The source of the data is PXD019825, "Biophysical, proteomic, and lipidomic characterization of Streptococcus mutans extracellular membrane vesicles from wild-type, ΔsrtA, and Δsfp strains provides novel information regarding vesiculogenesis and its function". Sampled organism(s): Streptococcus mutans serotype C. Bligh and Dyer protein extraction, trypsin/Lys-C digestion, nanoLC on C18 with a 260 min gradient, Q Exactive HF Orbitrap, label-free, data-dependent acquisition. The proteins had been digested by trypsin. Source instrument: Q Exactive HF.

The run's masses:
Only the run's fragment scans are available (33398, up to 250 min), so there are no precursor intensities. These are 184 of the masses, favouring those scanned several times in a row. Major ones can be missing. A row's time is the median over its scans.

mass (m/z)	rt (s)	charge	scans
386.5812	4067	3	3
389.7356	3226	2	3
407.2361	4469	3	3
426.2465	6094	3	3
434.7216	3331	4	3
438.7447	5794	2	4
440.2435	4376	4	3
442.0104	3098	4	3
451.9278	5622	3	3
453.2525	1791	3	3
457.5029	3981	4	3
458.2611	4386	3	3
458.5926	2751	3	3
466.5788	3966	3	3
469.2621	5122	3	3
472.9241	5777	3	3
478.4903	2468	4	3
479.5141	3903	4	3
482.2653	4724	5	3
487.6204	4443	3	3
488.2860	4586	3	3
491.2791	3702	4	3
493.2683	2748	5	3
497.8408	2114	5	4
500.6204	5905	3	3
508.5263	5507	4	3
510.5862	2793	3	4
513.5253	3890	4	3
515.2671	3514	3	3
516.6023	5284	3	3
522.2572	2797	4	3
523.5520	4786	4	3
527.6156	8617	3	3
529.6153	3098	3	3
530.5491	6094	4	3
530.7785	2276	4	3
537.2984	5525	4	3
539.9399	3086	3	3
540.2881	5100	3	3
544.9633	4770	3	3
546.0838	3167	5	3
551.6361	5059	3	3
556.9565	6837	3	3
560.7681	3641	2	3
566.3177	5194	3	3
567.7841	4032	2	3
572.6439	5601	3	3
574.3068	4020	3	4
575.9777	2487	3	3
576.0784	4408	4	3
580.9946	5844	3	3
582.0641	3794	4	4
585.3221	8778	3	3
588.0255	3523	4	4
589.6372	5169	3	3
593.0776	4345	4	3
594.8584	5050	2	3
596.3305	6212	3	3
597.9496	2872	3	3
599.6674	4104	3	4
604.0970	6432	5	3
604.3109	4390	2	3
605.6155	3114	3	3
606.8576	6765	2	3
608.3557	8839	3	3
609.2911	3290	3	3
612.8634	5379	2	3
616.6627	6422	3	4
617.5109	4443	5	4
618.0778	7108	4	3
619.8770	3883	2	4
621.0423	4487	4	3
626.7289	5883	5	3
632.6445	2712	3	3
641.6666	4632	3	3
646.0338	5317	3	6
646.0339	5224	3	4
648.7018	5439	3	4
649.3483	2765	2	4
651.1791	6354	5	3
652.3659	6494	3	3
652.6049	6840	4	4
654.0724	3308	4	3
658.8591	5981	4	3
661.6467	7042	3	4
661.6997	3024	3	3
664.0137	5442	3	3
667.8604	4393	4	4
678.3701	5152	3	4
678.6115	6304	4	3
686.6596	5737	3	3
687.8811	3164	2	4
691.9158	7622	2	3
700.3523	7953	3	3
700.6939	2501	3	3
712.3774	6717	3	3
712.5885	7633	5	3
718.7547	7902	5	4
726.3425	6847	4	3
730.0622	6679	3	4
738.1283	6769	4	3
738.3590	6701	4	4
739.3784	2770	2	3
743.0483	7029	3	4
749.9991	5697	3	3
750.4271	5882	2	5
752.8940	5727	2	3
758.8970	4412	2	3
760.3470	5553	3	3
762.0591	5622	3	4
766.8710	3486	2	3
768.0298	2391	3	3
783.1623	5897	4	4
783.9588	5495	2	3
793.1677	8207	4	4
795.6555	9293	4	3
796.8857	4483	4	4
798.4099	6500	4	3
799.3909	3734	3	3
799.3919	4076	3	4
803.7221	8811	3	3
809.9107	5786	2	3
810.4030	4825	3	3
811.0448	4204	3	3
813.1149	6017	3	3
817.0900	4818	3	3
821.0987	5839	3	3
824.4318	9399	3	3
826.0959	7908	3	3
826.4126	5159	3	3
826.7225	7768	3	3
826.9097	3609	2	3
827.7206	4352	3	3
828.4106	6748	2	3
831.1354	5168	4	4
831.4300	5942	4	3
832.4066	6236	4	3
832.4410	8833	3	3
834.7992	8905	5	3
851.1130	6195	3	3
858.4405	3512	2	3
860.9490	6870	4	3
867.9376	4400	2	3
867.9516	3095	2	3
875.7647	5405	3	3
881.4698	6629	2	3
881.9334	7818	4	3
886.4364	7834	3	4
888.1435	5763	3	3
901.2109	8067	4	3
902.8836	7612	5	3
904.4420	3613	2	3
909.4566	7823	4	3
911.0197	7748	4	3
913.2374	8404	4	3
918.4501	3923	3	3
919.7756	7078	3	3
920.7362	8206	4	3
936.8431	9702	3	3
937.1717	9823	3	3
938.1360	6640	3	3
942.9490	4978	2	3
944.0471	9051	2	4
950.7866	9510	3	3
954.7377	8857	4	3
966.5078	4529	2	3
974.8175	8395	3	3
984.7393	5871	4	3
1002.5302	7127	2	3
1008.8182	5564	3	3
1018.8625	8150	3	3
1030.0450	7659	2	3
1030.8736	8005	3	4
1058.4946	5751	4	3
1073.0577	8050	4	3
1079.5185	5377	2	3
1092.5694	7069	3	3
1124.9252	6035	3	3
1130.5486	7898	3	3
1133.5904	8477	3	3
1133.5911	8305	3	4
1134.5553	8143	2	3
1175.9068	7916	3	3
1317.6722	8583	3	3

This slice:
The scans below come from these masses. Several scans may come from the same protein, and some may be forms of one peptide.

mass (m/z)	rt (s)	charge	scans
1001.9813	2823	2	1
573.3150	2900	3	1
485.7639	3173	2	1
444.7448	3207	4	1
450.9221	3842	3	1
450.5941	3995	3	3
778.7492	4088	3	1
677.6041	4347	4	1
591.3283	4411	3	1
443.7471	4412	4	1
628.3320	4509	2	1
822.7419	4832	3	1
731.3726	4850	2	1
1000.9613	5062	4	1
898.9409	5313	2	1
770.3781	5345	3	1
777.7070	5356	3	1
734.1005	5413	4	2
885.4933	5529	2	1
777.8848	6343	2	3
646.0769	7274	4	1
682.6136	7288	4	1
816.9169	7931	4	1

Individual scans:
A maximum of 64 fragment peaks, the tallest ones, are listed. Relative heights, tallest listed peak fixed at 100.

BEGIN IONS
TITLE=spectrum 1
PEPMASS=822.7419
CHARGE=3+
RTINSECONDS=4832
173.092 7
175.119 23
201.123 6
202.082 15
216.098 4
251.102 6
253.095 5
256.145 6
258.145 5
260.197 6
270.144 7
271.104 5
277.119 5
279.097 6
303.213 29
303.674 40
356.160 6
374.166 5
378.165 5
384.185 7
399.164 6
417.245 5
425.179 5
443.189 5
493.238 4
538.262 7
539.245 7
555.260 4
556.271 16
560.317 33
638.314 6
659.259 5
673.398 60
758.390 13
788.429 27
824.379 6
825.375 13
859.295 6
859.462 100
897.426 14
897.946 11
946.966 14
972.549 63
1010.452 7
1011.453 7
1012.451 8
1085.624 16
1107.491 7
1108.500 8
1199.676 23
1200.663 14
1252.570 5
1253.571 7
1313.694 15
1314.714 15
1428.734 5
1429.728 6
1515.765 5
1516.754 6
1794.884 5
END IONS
Peak assignments: [(175.119, "y1"), (303.213, "y2"), (560.317, "y5"), (673.398, "y6"), (788.429, "y7"), (859.462, "y8"), (972.549, "y9"), (1085.624, "y10"), (1199.676, "y11"), (1314.714, "y12"), (1428.734, "y13"), (1515.765, "y14"), (758.390, "y14++"), (897.426, "y16++"), (946.966, "y17++"), (173.092, "b2"), (374.166, "b4"), (356.160, "b4-H2O"), (443.189, "b5-H2O"), (556.271, "b6-H2O"), (201.123, "SL internal"), (202.082, "NS internal"), (216.098, "TN internal"), (251.102, "YD-CO internal"), (258.145, "EK internal"), (279.097, "YD internal"), (378.165, "VYD internal"), (1429.728, "y13 isotope")]
Proposed sequence: ATNSSLVYDSNN[+0.9840]NLIADLGAEKR
Estimated confidence: 40%
Could also be: ATNSSLVYDSN[+0.9840]NNLIADLGAEKR (confidence 30%); ATNSSLVYDSNNN[+0.9840]LIADLGAEKR (confidence 30%)
Positional isomers that this scan does not fully resolve.
From: Penicillin-binding protein PBP1A (pbp1a, A0AAX1K0V0)

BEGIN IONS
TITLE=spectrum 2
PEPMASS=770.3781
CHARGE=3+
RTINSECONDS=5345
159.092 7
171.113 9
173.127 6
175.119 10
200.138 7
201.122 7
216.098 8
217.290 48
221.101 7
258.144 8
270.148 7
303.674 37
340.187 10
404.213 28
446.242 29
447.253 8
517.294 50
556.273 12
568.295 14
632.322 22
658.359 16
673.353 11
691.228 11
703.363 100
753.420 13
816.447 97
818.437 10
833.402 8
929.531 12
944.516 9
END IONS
Peak assignments: [(404.213, "y4"), (517.294, "y5"), (632.322, "y6"), (703.363, "y7"), (816.447, "y8"), (929.531, "y9"), (673.353, "b7"), (258.144, "y2-H2O"), (556.273, "b6-H2O"), (171.113, "LG internal"), (173.127, "SL-CO internal"), (201.122, "SL internal"), (216.098, "TN internal")]
Proposed sequence: ATNSSLVYDSNNNLIADLGAEK
Estimated confidence: 90%
Could also be: nothing close
From: Penicillin-binding protein PBP1A (pbp1a, A0AAX1K0V0)

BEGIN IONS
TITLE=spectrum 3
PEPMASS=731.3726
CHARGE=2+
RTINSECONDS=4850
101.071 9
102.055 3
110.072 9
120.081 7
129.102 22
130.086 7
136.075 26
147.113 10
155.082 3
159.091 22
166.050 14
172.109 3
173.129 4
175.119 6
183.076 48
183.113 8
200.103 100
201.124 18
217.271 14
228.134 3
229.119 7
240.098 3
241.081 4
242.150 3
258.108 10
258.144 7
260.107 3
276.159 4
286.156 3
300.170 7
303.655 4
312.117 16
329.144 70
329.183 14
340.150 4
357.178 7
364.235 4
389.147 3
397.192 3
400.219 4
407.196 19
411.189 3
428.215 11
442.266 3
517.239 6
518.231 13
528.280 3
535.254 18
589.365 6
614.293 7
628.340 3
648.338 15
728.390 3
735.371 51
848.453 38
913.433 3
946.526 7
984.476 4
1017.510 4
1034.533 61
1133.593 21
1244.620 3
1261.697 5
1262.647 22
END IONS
Peak assignments: [(147.113, "y1"), (276.159, "y2"), (407.196, "y3"), (535.254, "y4"), (648.338, "y5"), (735.371, "y6"), (848.453, "y7"), (1034.533, "y8"), (1133.593, "y9"), (1262.647, "y10"), (200.103, "b2"), (329.144, "b3"), (428.215, "b4"), (614.293, "b5"), (129.102, "y1-H2O"), (130.086, "y1-NH3"), (258.144, "y2-H2O"), (517.239, "y4-H2O"), (518.231, "y4-NH3"), (1017.510, "y8-NH3"), (1244.620, "y10-H2O"), (183.076, "b2-NH3"), (312.117, "b3-NH3"), (411.189, "b4-NH3"), (172.109, "a2"), (400.219, "a4"), (173.129, "LS-CO internal"), (183.113, "LS-H2O internal"), (201.124, "LS internal"), (229.119, "EV internal"), (240.098, "QE-H2O internal"), (242.150, "LQ internal"), (258.108, "QE internal"), (260.107, "QM internal"), (286.156, "VW internal"), (300.170, "WL internal"), (329.183, "SLQ internal"), (357.178, "QEV internal"), (389.147, "QME internal"), (442.266, "LSLQ internal"), (528.280, "EVWL internal"), (101.071, "immonium Q"), (102.055, "immonium E"), (159.091, "immonium W")]
Proposed sequence: AQEVWLSLQMEK
Estimated confidence: 99%
Could also be: nothing close
From: Penicillin-binding protein PBP1A (pbp1a, A0AAX1K0V0)

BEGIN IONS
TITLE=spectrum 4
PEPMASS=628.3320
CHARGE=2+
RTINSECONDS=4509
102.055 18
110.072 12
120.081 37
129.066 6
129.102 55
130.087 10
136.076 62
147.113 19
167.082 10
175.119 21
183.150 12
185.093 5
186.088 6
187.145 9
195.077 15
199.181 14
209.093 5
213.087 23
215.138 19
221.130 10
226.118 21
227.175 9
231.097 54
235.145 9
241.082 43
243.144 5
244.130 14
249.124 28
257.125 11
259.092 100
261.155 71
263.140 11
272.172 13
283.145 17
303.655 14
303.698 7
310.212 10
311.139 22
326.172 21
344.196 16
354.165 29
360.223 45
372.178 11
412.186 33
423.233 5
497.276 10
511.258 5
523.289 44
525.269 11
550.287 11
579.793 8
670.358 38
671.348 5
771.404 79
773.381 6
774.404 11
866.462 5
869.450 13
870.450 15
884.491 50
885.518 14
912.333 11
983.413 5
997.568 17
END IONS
Peak assignments: [(147.113, "y1"), (261.155, "y2"), (360.223, "y3"), (523.289, "y4"), (670.358, "y5"), (771.404, "y6"), (884.491, "y7"), (997.568, "y8"), (259.092, "b2"), (372.178, "b3"), (129.102, "y1-H2O"), (130.087, "y1-NH3"), (243.144, "y2-H2O"), (244.130, "y2-NH3"), (241.082, "b2-H2O"), (354.165, "b3-H2O"), (102.055, "a1"), (231.097, "a2"), (187.145, "LT-CO internal"), (199.181, "IL-CO internal"), (215.138, "LT internal"), (221.130, "TF-CO internal"), (227.175, "IL internal"), (235.145, "YV-CO internal"), (249.124, "TF internal"), (263.140, "YV internal"), (283.145, "FY-CO internal"), (311.139, "FY internal"), (412.186, "TFY internal"), (511.258, "TFYV internal"), (525.269, "LTFY internal"), (120.081, "immonium F"), (136.076, "immonium Y")]
Proposed sequence: EEILTFYVNK
Estimated confidence: 99%
Could also be: nothing close
From: Penicillin-binding protein PBP1A (pbp1a, A0AAX1K0V0)

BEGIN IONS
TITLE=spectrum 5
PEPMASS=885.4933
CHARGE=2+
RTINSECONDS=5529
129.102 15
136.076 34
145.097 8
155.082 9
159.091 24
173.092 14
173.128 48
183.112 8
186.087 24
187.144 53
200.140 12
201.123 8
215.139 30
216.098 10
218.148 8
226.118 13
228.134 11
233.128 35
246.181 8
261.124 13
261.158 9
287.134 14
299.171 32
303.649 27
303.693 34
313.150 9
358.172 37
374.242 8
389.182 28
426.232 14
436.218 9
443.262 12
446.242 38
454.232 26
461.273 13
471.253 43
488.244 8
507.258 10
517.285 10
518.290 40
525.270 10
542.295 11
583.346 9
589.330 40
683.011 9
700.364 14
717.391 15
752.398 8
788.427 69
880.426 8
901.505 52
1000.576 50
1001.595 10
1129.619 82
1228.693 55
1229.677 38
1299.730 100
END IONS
Peak assignments: [(246.181, "y2"), (374.242, "y3"), (461.273, "y4"), (518.290, "y5"), (589.330, "y6"), (717.391, "y7"), (788.427, "y8"), (901.505, "y9"), (1000.576, "y10"), (1129.619, "y11"), (1228.693, "y12"), (1299.730, "y13"), (173.092, "b2"), (358.172, "b4"), (471.253, "b5"), (542.295, "b6"), (129.102, "y1-H2O"), (443.262, "y4-H2O"), (700.364, "y7-NH3"), (155.082, "b2-H2O"), (226.118, "b3-H2O"), (454.232, "b5-NH3"), (525.270, "b6-NH3"), (752.398, "b8-H2O"), (145.097, "a2"), (186.087, "AN internal"), (200.140, "NI-CO internal"), (216.098, "SQ internal"), (228.134, "NI internal"), (287.134, "TAN internal"), (299.171, "ANI internal")]
Proposed sequence: ATANIAVEVLAQAGSQVK
Estimated confidence: 99%
Could also be: nothing close
From: ABC transporter, membrane protein (SMU_248, Q8DW31)

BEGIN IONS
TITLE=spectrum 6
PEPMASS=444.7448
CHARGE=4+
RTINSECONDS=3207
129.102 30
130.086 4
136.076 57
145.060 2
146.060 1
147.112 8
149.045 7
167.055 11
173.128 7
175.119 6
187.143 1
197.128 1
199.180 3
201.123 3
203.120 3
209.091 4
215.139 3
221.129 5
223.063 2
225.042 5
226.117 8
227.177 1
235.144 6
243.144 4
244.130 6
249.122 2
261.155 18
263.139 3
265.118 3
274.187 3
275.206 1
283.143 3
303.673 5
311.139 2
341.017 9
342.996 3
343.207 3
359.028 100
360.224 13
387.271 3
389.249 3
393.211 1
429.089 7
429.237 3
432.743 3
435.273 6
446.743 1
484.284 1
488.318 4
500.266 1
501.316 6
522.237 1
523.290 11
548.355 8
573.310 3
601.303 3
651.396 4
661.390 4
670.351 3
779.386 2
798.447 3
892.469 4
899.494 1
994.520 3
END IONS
Against scan 4, the neutral mass is about 520.30 Da heavier. Shared peaks include that scan's y1, y2, y3, y4 and y5. Moved by the same mass: scan 4's b2 to 779.386 (b6 here), b3 to 892.469 (b7 here).
Peak assignments: [(147.112, "y1"), (261.155, "y2"), (360.224, "y3"), (523.290, "y4"), (670.351, "y5"), (393.211, "b3"), (779.386, "b6"), (892.469, "b7"), (446.743, "b7++"), (129.102, "y1-H2O"), (130.086, "y1-NH3"), (243.144, "y2-H2O"), (244.130, "y2-NH3"), (500.266, "KEEI internal"), (136.076, "immonium Y")]
Proposed sequence: KYTKEEILTFYVNK
Estimated confidence: 99%
Could also be: nothing close
From: Penicillin-binding protein PBP1A (pbp1a, A0AAX1K0V0)

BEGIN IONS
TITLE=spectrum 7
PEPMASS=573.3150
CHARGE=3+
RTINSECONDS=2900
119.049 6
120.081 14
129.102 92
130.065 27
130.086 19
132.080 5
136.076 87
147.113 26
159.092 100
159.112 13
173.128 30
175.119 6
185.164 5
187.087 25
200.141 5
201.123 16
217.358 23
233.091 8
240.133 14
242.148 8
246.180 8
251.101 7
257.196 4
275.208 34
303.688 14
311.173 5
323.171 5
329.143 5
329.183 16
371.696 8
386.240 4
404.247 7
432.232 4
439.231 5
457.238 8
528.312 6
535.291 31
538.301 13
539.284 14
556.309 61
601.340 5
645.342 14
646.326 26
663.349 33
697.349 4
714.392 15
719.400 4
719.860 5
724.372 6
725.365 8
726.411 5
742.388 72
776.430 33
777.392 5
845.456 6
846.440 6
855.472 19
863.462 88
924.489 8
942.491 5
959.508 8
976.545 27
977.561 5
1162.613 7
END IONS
Peak assignments: [(147.113, "y1"), (275.208, "y2"), (404.247, "y3"), (535.291, "y4"), (663.349, "y5"), (776.430, "y6"), (863.462, "y7"), (432.232, "y7++"), (976.545, "y8"), (1162.613, "y9"), (200.141, "b2"), (457.238, "b4"), (556.309, "b5"), (742.388, "b6"), (371.696, "b6++"), (855.472, "b7"), (942.491, "b8"), (129.102, "y1-H2O"), (130.086, "y1-NH3"), (257.196, "y2-H2O"), (386.240, "y3-H2O"), (645.342, "y5-H2O"), (646.326, "y5-NH3"), (323.171, "y5-H2O++"), (845.456, "y7-H2O"), (846.440, "y7-NH3"), (959.508, "y8-NH3"), (311.173, "b3-NH3"), (439.231, "b4-H2O"), (538.301, "b5-H2O"), (539.284, "b5-NH3"), (724.372, "b6-H2O"), (725.365, "b6-NH3"), (924.489, "b8-H2O"), (528.312, "a5"), (714.392, "a6"), (173.128, "LS-CO internal"), (201.123, "LS internal"), (242.148, "LQ internal"), (329.143, "AQE internal"), (329.183, "SLQ internal"), (159.092, "immonium W")]
Proposed sequence: KAQEVWLSLQMEKK
Estimated confidence: 99%
Could also be: nothing close
From: Penicillin-binding protein PBP1A (pbp1a, A0AAX1K0V0)

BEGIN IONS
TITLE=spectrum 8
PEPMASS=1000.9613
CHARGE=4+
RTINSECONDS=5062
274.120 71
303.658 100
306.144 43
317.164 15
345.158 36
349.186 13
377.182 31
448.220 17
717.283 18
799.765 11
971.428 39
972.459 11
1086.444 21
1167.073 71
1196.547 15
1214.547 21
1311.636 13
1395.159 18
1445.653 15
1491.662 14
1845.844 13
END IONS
Peak assignments: [(971.428, "y9"), (1214.547, "y11"), (1167.073, "y20++"), (274.120, "b3"), (345.158, "b4"), (972.459, "b26+++"), (1196.547, "y11-H2O"), (317.164, "a4"), (306.144, "AAY internal"), (377.182, "YVN internal"), (448.220, "FKDG internal")]
Proposed sequence: MAAAYAAFSNGGTYYEPQYVNKIEFKDGTSETYDAK
Estimated confidence: 60%
Could also be: another sequence or form (confidence 40%)
From: Penicillin-binding protein PBP1A (pbp1a, A0AAX1K0V0), if the peptide is right

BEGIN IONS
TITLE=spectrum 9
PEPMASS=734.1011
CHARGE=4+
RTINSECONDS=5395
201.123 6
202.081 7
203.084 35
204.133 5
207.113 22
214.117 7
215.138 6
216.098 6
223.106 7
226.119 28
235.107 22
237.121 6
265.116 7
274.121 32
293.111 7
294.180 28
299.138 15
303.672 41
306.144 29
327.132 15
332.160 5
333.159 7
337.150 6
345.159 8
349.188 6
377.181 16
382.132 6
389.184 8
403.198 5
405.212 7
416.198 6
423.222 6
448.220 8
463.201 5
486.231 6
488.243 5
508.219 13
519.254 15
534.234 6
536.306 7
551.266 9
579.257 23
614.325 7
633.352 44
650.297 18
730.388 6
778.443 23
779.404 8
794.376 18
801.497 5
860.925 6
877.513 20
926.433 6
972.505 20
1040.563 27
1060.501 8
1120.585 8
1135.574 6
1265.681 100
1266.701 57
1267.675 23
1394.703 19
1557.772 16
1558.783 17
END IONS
Peak assignments: [(294.180, "y2"), (423.222, "y3"), (536.306, "y4"), (778.443, "y6"), (877.513, "y7"), (1040.563, "y8"), (1265.681, "y10"), (633.352, "y10++"), (1557.772, "y12"), (779.404, "y12++"), (860.925, "y13++"), (203.084, "b2"), (274.121, "b3"), (345.159, "b4"), (508.219, "b5"), (579.257, "b6"), (650.297, "b7"), (405.212, "y3-H2O"), (1060.501, "y18-NH3++"), (551.266, "a6"), (202.081, "SN internal"), (207.113, "AY-CO internal"), (214.117, "VN internal"), (216.098, "GGT internal"), (226.119, "PQ internal"), (235.107, "AY internal"), (237.121, "TY-CO internal"), (265.116, "TY internal"), (293.111, "YE internal"), (299.138, "YY-CO internal"), (306.144, "AAY internal"), (327.132, "YY internal"), (377.181, "YVN internal"), (389.184, "PQY internal"), (730.388, "PQYVNK internal"), (1558.783, "y12 isotope")]
Proposed sequence: MAAAYAAFSNGGTYYEPQYVNKIEFK
Estimated confidence: 99%
Could also be: nothing close
From: Penicillin-binding protein PBP1A (pbp1a, A0AAX1K0V0)

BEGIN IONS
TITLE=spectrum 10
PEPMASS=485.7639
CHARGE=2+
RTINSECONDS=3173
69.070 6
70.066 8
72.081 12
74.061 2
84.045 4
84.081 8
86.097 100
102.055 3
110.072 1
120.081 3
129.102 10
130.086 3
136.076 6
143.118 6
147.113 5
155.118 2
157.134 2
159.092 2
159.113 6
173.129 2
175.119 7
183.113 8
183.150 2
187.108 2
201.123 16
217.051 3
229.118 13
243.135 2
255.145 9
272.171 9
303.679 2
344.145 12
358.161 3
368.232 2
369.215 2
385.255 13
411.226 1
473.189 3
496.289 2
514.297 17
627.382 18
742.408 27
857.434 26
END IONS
Peak assignments: [(175.119, "y1"), (272.171, "y2"), (385.255, "y3"), (514.297, "y4"), (627.382, "y5"), (742.408, "y6"), (857.434, "y7"), (229.118, "b2"), (344.145, "b3"), (255.145, "y2-NH3"), (368.232, "y3-NH3"), (496.289, "y4-H2O"), (201.123, "a2"), (243.135, "LE internal"), (358.161, "DLE internal"), (473.189, "DDLE internal"), (70.066, "immonium P"), (84.045, "immonium E-H2O"), (86.097, "immonium L/I"), (102.055, "immonium E")]
Proposed sequence: IDDLELPR
Estimated confidence: 99%
Could also be: nothing close
From: ABC transporter, membrane protein (SMU_248, Q8DW31)

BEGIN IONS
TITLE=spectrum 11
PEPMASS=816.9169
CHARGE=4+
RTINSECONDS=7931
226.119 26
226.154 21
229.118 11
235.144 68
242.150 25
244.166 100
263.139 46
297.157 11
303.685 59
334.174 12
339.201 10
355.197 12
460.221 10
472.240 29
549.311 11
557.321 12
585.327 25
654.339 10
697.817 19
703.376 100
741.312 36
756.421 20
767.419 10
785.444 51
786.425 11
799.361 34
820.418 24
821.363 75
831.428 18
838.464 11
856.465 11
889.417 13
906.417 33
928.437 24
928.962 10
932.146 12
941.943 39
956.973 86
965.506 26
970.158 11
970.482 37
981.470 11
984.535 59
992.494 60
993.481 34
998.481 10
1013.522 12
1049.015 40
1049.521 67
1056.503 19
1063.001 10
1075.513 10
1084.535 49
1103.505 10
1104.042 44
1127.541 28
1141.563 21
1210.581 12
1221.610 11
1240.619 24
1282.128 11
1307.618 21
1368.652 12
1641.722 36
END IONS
Peak assignments: nothing assigned
Proposed sequence: unknown

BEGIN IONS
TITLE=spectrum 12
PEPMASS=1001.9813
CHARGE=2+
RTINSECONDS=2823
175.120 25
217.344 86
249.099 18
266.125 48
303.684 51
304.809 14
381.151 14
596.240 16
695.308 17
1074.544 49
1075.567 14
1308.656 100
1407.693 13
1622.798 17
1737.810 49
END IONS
Peak assignments: [(175.120, "y1"), (1074.544, "y10"), (1308.656, "y12"), (1622.798, "y15"), (1737.810, "y16"), (266.125, "b2"), (381.151, "b3"), (596.240, "b5"), (695.308, "b6"), (249.099, "b2-NH3")]
Proposed sequence: HQDTNVSFGTNQAVLTDR
Estimated confidence: 90%
Could also be: nothing close
From: Penicillin-binding protein PBP1A (pbp1a, A0AAX1K0V0)

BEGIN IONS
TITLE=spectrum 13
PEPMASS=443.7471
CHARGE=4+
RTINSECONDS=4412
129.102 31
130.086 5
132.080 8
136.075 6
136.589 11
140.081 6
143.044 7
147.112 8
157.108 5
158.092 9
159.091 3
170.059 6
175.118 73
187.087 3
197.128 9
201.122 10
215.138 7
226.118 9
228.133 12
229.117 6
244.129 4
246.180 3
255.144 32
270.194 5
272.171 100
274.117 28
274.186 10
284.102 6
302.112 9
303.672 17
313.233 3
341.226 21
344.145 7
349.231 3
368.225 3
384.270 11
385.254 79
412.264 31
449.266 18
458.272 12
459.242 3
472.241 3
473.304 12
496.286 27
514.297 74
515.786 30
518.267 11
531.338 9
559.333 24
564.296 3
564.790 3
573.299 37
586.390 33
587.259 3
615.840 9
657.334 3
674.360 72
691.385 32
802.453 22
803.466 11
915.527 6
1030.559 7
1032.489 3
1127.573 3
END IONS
Compared with scan 10, this peptide measures about 801.45 Da heavier. Shared peaks include scan 10's y1, y2, y3 and y4. Shifted by that mass: that scan's b2 to 1030.559 (b9 here).
Peak assignments: [(175.118, "y1"), (272.171, "y2"), (136.589, "y2++"), (385.254, "y3"), (514.297, "y4"), (270.194, "b2"), (341.226, "b3"), (412.264, "b4"), (559.333, "b5"), (674.360, "b6"), (802.453, "b7"), (458.272, "b8++"), (1030.559, "b9"), (515.786, "b9++"), (573.299, "b10++"), (157.108, "y1-H2O"), (158.092, "y1-NH3"), (255.144, "y2-NH3"), (368.225, "y3-NH3"), (496.286, "y4-H2O"), (657.334, "b6-NH3"), (449.266, "b8-H2O++"), (1127.573, "b10-H2O"), (564.296, "b10-H2O++"), (564.790, "b10-NH3++"), (313.233, "a3"), (384.270, "a4"), (531.338, "a5"), (201.122, "ID-CO internal"), (229.117, "ID internal"), (244.129, "DK internal"), (344.145, "IDD internal"), (472.241, "DKID internal")]
Proposed sequence: RLAAFDKIDDLELPR
Estimated confidence: 99%
Could also be: nothing close
From: ABC transporter, membrane protein (SMU_248, Q8DW31)

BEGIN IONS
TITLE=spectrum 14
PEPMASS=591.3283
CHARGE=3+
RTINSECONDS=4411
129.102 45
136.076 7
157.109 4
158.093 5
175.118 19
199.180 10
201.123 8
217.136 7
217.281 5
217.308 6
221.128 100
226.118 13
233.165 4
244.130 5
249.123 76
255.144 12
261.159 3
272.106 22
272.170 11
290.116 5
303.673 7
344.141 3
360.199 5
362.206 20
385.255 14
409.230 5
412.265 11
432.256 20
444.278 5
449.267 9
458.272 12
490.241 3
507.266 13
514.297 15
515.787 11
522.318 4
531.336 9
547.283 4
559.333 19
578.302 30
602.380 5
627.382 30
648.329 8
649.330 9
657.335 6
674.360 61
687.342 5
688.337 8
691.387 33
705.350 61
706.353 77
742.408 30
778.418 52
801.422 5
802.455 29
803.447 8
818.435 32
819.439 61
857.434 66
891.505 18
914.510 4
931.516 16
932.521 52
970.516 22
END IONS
The same neutral mass as scan 13, in a different charge state and at about the same time. The peaks in common include that scan's b6, b7, b8++, b9++, y1, y2, y3 and y4.
Peak assignments: [(175.118, "y1"), (272.170, "y2"), (385.255, "y3"), (514.297, "y4"), (627.382, "y5"), (742.408, "y6"), (857.434, "y7"), (970.516, "y8"), (412.265, "b4"), (559.333, "b5"), (674.360, "b6"), (802.455, "b7"), (458.272, "b8++"), (515.787, "b9++"), (157.109, "y1-H2O"), (158.093, "y1-NH3"), (255.144, "y2-NH3"), (657.335, "b6-NH3"), (449.267, "b8-H2O++"), (531.336, "a5")]
Proposed sequence: RLAAFDKIDDLELPR
Estimated confidence: 99%
Could also be: nothing close
From: ABC transporter, membrane protein (SMU_248, Q8DW31)
Likely co-fragmented peptide: TFLLGTDSLGR, 2+, precursor 590.32. Ions: b2 249.123, b3 362.206, y4 432.256, y5 547.283, y6 648.329, y7 705.350, y8 818.435, y9 931.516

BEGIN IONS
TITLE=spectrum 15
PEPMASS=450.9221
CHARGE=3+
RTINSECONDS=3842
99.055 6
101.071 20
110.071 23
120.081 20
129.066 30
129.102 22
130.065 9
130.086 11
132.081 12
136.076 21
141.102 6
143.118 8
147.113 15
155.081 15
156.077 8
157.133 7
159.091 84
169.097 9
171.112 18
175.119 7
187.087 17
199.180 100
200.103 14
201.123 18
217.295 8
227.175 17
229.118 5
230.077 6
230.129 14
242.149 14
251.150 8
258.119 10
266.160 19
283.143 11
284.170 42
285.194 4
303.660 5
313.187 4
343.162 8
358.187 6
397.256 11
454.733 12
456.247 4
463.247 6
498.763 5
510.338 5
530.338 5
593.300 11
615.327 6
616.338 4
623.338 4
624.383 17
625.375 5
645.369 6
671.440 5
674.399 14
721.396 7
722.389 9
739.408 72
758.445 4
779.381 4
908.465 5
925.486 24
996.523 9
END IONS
Peak assignments: [(147.113, "y1"), (284.170, "y2"), (397.256, "y3"), (510.338, "y4"), (313.187, "y5++"), (739.408, "y6"), (925.486, "y7"), (463.247, "y7++"), (996.523, "y8"), (498.763, "y8++"), (227.175, "b2"), (129.102, "y1-H2O"), (130.086, "y1-NH3"), (266.160, "y2-H2O"), (908.465, "y7-NH3"), (454.733, "y7-NH3++"), (199.180, "a2"), (101.071, "GA-CO internal"), (129.066, "GA internal"), (143.118, "IG-CO internal"), (171.112, "IG internal"), (200.103, "GAA internal"), (201.123, "N[+0.9840]L-CO internal"), (229.118, "N[+0.9840]L internal"), (230.077, "NN[+0.9840] internal"), (242.149, "IGA internal"), (251.150, "LH internal"), (343.162, "NN[+0.9840]L internal"), (456.247, "NN[+0.9840]LL internal"), (110.071, "immonium H"), (159.091, "immonium W")]
Proposed sequence: IIGAAWNN[+0.9840]LLHK
Estimated confidence: 50%
Could also be: IIGAAWN[+0.9840]NLLHK (confidence 45%)
Positional isomers that this scan does not fully resolve.
From: Penicillin-binding protein PBP1A (pbp1a, A0AAX1K0V0)

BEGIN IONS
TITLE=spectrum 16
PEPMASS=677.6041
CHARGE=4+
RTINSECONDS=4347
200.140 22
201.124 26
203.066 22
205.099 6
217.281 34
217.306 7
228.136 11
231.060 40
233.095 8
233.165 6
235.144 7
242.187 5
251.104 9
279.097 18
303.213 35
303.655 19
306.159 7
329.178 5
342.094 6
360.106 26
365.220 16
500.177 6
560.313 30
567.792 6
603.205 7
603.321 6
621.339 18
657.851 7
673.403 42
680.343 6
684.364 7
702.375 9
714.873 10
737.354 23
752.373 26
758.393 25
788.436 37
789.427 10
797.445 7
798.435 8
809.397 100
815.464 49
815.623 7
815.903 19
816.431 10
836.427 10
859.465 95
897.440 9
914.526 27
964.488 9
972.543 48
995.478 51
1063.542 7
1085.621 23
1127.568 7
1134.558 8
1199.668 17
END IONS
Peak assignments: [(303.213, "y2"), (560.313, "y5"), (673.403, "y6"), (788.436, "y7"), (859.465, "y8"), (972.543, "y9"), (1085.621, "y10"), (1199.668, "y11"), (657.851, "y12++"), (714.873, "y13++"), (758.393, "y14++"), (815.903, "y15++"), (897.440, "y16++"), (242.187, "b2"), (702.375, "b7"), (815.464, "b8"), (914.526, "b9"), (684.364, "b7-H2O"), (797.445, "b8-H2O"), (798.435, "b8-NH3"), (200.140, "KA internal"), (201.124, "SL internal"), (203.066, "DS internal"), (228.136, "NL internal"), (251.104, "YD-CO internal"), (279.097, "YD internal")]
Proposed sequence: LKATNSSLVYDSNN[+0.9840]NLIADLGAEKR
Estimated confidence: 70%
Could also be: LKATNSSLVYDSN[+0.9840]NNLIADLGAEKR (confidence 15%); LKATNSSLVYDSNNN[+0.9840]LIADLGAEKR (confidence 10%)
Positional isomers that this scan does not fully resolve.
From: Penicillin-binding protein PBP1A (pbp1a, A0AAX1K0V0)

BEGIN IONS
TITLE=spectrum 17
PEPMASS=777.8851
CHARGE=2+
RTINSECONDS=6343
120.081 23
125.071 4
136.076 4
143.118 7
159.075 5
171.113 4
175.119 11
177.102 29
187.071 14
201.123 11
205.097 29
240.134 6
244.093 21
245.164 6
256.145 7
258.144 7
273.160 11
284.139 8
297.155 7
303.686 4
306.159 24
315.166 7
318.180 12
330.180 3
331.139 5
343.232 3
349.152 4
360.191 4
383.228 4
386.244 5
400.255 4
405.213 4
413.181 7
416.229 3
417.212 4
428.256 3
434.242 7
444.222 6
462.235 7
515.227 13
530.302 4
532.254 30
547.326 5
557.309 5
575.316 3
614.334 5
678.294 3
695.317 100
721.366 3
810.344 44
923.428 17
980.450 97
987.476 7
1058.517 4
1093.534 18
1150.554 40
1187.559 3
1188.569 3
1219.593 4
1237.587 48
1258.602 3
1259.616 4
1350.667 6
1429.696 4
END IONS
Peak assignments: [(175.119, "y1"), (306.159, "y2"), (532.254, "y4"), (695.317, "y5"), (810.344, "y6"), (923.428, "y7"), (980.450, "y8"), (1093.534, "y9"), (1150.554, "y10"), (1237.587, "y11"), (1350.667, "y12"), (205.097, "b2"), (318.180, "b3"), (405.213, "b4"), (462.235, "b5"), (575.316, "b6"), (515.227, "y4-NH3"), (678.294, "y5-NH3"), (444.222, "b5-H2O"), (557.309, "b6-H2O"), (614.334, "b7-H2O"), (177.102, "a2"), (434.242, "a5"), (547.326, "a6"), (143.118, "GL-CO internal"), (171.113, "GL internal"), (201.123, "LS internal"), (240.134, "LSG-H2O internal"), (258.144, "LSG internal"), (315.166, "SGLG internal"), (120.081, "immonium F"), (136.076, "immonium Y")]
Proposed sequence: GFLSGLGIDYPEMR
Estimated confidence: 99%
Could also be: nothing close
From: a variant or close relative of Penicillin-binding protein PBP1A (pbp1a, A0AAX1K0V0)

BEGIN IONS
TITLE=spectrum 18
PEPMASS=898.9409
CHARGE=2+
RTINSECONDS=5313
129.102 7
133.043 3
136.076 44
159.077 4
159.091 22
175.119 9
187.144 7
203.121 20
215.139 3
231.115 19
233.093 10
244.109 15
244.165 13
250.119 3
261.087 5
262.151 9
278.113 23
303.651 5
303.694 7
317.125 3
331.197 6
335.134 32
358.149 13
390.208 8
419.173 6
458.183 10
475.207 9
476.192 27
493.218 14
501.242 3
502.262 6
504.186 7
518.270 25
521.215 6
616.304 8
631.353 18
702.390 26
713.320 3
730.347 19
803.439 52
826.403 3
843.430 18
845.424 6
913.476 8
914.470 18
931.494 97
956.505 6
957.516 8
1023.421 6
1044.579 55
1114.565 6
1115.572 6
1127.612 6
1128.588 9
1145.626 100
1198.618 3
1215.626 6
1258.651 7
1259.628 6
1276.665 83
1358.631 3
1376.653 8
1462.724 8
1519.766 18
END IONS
Peak assignments: [(175.119, "y1"), (262.151, "y2"), (390.208, "y3"), (518.270, "y4"), (631.353, "y5"), (702.390, "y6"), (803.439, "y7"), (931.494, "y8"), (1044.579, "y9"), (1145.626, "y10"), (1276.665, "y11"), (1519.766, "y13"), (278.113, "b2"), (335.134, "b3"), (521.215, "b4"), (501.242, "y4-NH3"), (913.476, "y8-H2O"), (914.470, "y8-NH3"), (1127.612, "y10-H2O"), (1128.588, "y10-NH3"), (1258.651, "y11-H2O"), (1259.628, "y11-NH3"), (261.087, "b2-NH3"), (317.125, "b3-H2O"), (504.186, "b4-NH3"), (250.119, "a2"), (493.218, "a4"), (187.144, "TI-CO internal"), (215.139, "TI internal"), (233.093, "MT internal"), (244.109, "GW internal"), (358.149, "NGW internal"), (419.173, "WMT internal"), (476.192, "GWMT internal"), (136.076, "immonium Y"), (159.091, "immonium W")]
Proposed sequence: YNGWMTIQTAIQQSR
Estimated confidence: 99%
Could also be: nothing close
From: Penicillin-binding protein PBP1A (pbp1a, A0AAX1K0V0)

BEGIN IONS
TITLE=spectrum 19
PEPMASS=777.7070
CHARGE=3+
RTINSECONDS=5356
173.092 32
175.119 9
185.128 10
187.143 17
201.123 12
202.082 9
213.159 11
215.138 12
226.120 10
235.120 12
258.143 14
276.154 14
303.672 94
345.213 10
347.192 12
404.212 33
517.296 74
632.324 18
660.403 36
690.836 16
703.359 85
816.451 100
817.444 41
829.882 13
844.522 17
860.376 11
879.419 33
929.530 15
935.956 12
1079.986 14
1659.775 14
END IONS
Against scan 2, this peptide measures about 21.99 Da heavier. Recurring here: scan 2's y4, y5, y6, y7, y8 and y9.
Peak assignments: [(276.154, "y2"), (347.192, "y3"), (404.212, "y4"), (517.296, "y5"), (632.324, "y6"), (703.359, "y7"), (816.451, "y8"), (929.530, "y9"), (829.882, "y15++"), (879.419, "y16++"), (935.956, "y17++"), (173.092, "b2"), (258.143, "y2-H2O"), (185.128, "IA internal"), (201.123, "SL internal"), (202.082, "NS internal"), (213.159, "LV internal")]
Proposed sequence: ATNSSLVYDSNNNLIADLGAEK with a sodium ion in place of a proton (+21.982 Da) (unlocalised)
Estimated confidence: 90%
Could also be: nothing close
From: Penicillin-binding protein PBP1A (pbp1a, A0AAX1K0V0)

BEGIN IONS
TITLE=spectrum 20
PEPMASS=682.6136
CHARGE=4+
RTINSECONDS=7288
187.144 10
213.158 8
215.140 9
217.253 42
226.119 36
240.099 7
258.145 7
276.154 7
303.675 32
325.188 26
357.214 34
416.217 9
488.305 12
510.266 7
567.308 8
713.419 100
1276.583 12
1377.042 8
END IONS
Peak assignments: [(276.154, "y2"), (488.305, "y4"), (713.419, "y6"), (357.214, "y6++"), (213.158, "b2"), (258.145, "y2-H2O"), (510.266, "b5-NH3"), (226.119, "PQ internal"), (325.188, "PQV internal"), (567.308, "PQVIE internal")]
Proposed sequence: LVEQGVVFTDFHSALEEIPQVIEK
Estimated confidence: 60%
Could also be: another sequence or form (confidence 40%)
From: ABC transporter, membrane protein (SMU_248, Q8DW31), if the peptide is right

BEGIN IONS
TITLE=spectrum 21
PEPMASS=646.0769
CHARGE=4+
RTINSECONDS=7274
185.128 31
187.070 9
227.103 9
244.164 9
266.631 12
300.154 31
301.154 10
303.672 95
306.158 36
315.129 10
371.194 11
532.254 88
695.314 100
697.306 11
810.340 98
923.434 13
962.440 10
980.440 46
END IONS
Compared with scan 17, the neutral mass is about 1026.52 Da heavier. Shared peaks include scan 17's y2, y4, y5, y6, y7 and y8.
Peak assignments: [(306.158, "y2"), (532.254, "y4"), (266.631, "y4++"), (695.314, "y5"), (810.340, "y6"), (923.434, "y7"), (980.440, "y8"), (185.128, "b2"), (300.154, "b3"), (371.194, "b4"), (962.440, "y8-H2O"), (187.070, "DA internal"), (227.103, "PE internal"), (315.129, "DAAG internal")]
Proposed sequence: AIDAAGLDTAKGFLSGLGIDYPEMR
Estimated confidence: 90%
Could also be: nothing close
From: a variant or close relative of Penicillin-binding protein PBP1A (pbp1a, A0AAX1K0V0)

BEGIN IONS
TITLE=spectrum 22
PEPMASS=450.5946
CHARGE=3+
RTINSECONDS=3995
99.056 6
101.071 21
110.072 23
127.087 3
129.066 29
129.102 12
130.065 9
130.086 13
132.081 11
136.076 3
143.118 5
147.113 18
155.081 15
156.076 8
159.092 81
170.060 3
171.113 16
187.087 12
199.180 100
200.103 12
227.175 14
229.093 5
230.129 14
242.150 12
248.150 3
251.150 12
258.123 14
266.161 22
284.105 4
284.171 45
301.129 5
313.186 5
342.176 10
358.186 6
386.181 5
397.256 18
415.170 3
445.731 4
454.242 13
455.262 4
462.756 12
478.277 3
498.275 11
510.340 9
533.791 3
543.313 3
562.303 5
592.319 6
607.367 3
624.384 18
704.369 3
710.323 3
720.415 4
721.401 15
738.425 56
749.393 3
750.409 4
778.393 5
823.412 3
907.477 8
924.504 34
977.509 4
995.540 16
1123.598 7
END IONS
Peak assignments: [(147.113, "y1"), (284.171, "y2"), (397.256, "y3"), (510.340, "y4"), (624.384, "y5"), (738.425, "y6"), (924.504, "y7"), (462.756, "y7++"), (995.540, "y8"), (498.275, "y8++"), (533.791, "y9++"), (1123.598, "y10"), (562.303, "y10++"), (227.175, "b2"), (129.102, "y1-H2O"), (130.086, "y1-NH3"), (266.161, "y2-H2O"), (721.401, "y6-NH3"), (907.477, "y7-NH3"), (454.242, "y7-NH3++"), (823.412, "b8-NH3"), (199.180, "a2"), (101.071, "GA-CO internal"), (129.066, "GA internal"), (143.118, "IG-CO internal"), (171.113, "IG internal"), (200.103, "GAA internal"), (229.093, "NN internal"), (230.129, "AW-CO internal"), (242.150, "IGA internal"), (251.150, "LH internal"), (258.123, "AW internal"), (301.129, "WN internal"), (313.186, "IGAA internal"), (342.176, "NNL internal"), (386.181, "GAAW internal"), (415.170, "WNN internal"), (455.262, "NNLL internal"), (478.277, "NLLH internal"), (110.072, "immonium H"), (159.092, "immonium W")]
Proposed sequence: IIGAAWNNLLHK
Estimated confidence: 99%
Could also be: nothing close
From: Penicillin-binding protein PBP1A (pbp1a, A0AAX1K0V0)

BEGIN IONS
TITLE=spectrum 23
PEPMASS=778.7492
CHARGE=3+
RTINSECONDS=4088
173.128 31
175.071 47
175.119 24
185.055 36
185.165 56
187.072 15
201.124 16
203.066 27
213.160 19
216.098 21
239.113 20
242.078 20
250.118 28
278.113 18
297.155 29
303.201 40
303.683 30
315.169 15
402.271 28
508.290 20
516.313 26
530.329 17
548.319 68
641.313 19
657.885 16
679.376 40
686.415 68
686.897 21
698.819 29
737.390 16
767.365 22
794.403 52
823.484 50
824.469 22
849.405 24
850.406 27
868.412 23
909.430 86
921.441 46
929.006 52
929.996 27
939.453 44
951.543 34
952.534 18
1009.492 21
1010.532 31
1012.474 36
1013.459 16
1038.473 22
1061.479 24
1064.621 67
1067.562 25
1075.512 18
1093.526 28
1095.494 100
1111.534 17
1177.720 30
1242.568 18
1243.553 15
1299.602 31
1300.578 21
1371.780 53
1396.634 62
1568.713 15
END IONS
Peak assignments: [(175.119, "y1"), (530.329, "y4"), (686.415, "y6"), (823.484, "y7"), (951.543, "y8"), (1064.621, "y9"), (1177.720, "y10"), (657.885, "y11++"), (1371.780, "y12"), (929.006, "y17++"), (1010.532, "y18++"), (1067.562, "y19++"), (201.124, "b2"), (315.169, "b3"), (297.155, "b3-H2O"), (173.128, "a2")]
Proposed sequence: VTNYGNNSIGHILQHGVILER
Estimated confidence: 99%
Could also be: nothing close
From: ABC transporter, membrane protein (SMU_248, Q8DW31)

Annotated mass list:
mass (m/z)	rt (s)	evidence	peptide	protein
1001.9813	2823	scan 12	HQDTNVSFGTNQAVLTDR	pbp1a
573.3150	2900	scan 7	KAQEVWLSLQMEKK	pbp1a
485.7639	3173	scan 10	IDDLELPR	ABC transporter, membrane protein (Q8DW31)
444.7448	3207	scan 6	KYTKEEILTFYVNK	pbp1a
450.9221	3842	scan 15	IIGAAWNN[+0.9840]LLHK (site uncertain)	pbp1a
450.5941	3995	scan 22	IIGAAWNNLLHK	pbp1a
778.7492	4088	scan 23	VTNYGNNSIGHILQHGVILER	ABC transporter, membrane protein (Q8DW31)
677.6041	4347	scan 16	LKATNSSLVYDSNN[+0.9840]NLIADLGAEKR (site uncertain)	pbp1a
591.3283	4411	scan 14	RLAAFDKIDDLELPR	ABC transporter, membrane protein (Q8DW31)
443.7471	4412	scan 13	RLAAFDKIDDLELPR	ABC transporter, membrane protein (Q8DW31)
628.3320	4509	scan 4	EEILTFYVNK	pbp1a
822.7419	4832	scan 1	ATNSSLVYDSNN[+0.9840]NLIADLGAEKR (site uncertain)	pbp1a
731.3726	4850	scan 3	AQEVWLSLQMEK	pbp1a
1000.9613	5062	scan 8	MAAAYAAFSNGGTYYEPQYVNKIEFKDGTSETYDAK (uncertain)	pbp1a, if the peptide is right
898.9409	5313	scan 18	YNGWMTIQTAIQQSR	pbp1a
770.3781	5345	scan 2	ATNSSLVYDSNNNLIADLGAEK	pbp1a
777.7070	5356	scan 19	ATNSSLVYDSNNNLIADLGAEK, carrying a sodium ion in place of a proton (+21.982 Da) at an undetermined site	pbp1a
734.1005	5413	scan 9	MAAAYAAFSNGGTYYEPQYVNKIEFK	pbp1a
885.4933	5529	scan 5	ATANIAVEVLAQAGSQVK	ABC transporter, membrane protein (Q8DW31)
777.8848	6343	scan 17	GFLSGLGIDYPEMR	a variant or close relative of pbp1a
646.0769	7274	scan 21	AIDAAGLDTAKGFLSGLGIDYPEMR	a variant or close relative of pbp1a
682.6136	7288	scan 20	LVEQGVVFTDFHSALEEIPQVIEK (uncertain)	ABC transporter, membrane protein (Q8DW31), if the peptide is right
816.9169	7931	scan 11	no label	-

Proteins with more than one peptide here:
- Scans 1, 2, 3, 4, 6, 7, 9, 12, 15, 16, 17, 18, 19, 21 and 22: 13 peptides of Penicillin-binding protein PBP1A (pbp1a, A0AAX1K0V0) or of its close relatives. Scan 8 may belong here too.
- Scans 5, 10, 13, 14 and 23: 4 peptides of ABC transporter, membrane protein (SMU_248, Q8DW31). These scans cover residues 23-37, 196-213 and 287-307 of its 420 residues. Scan 20 may belong here too.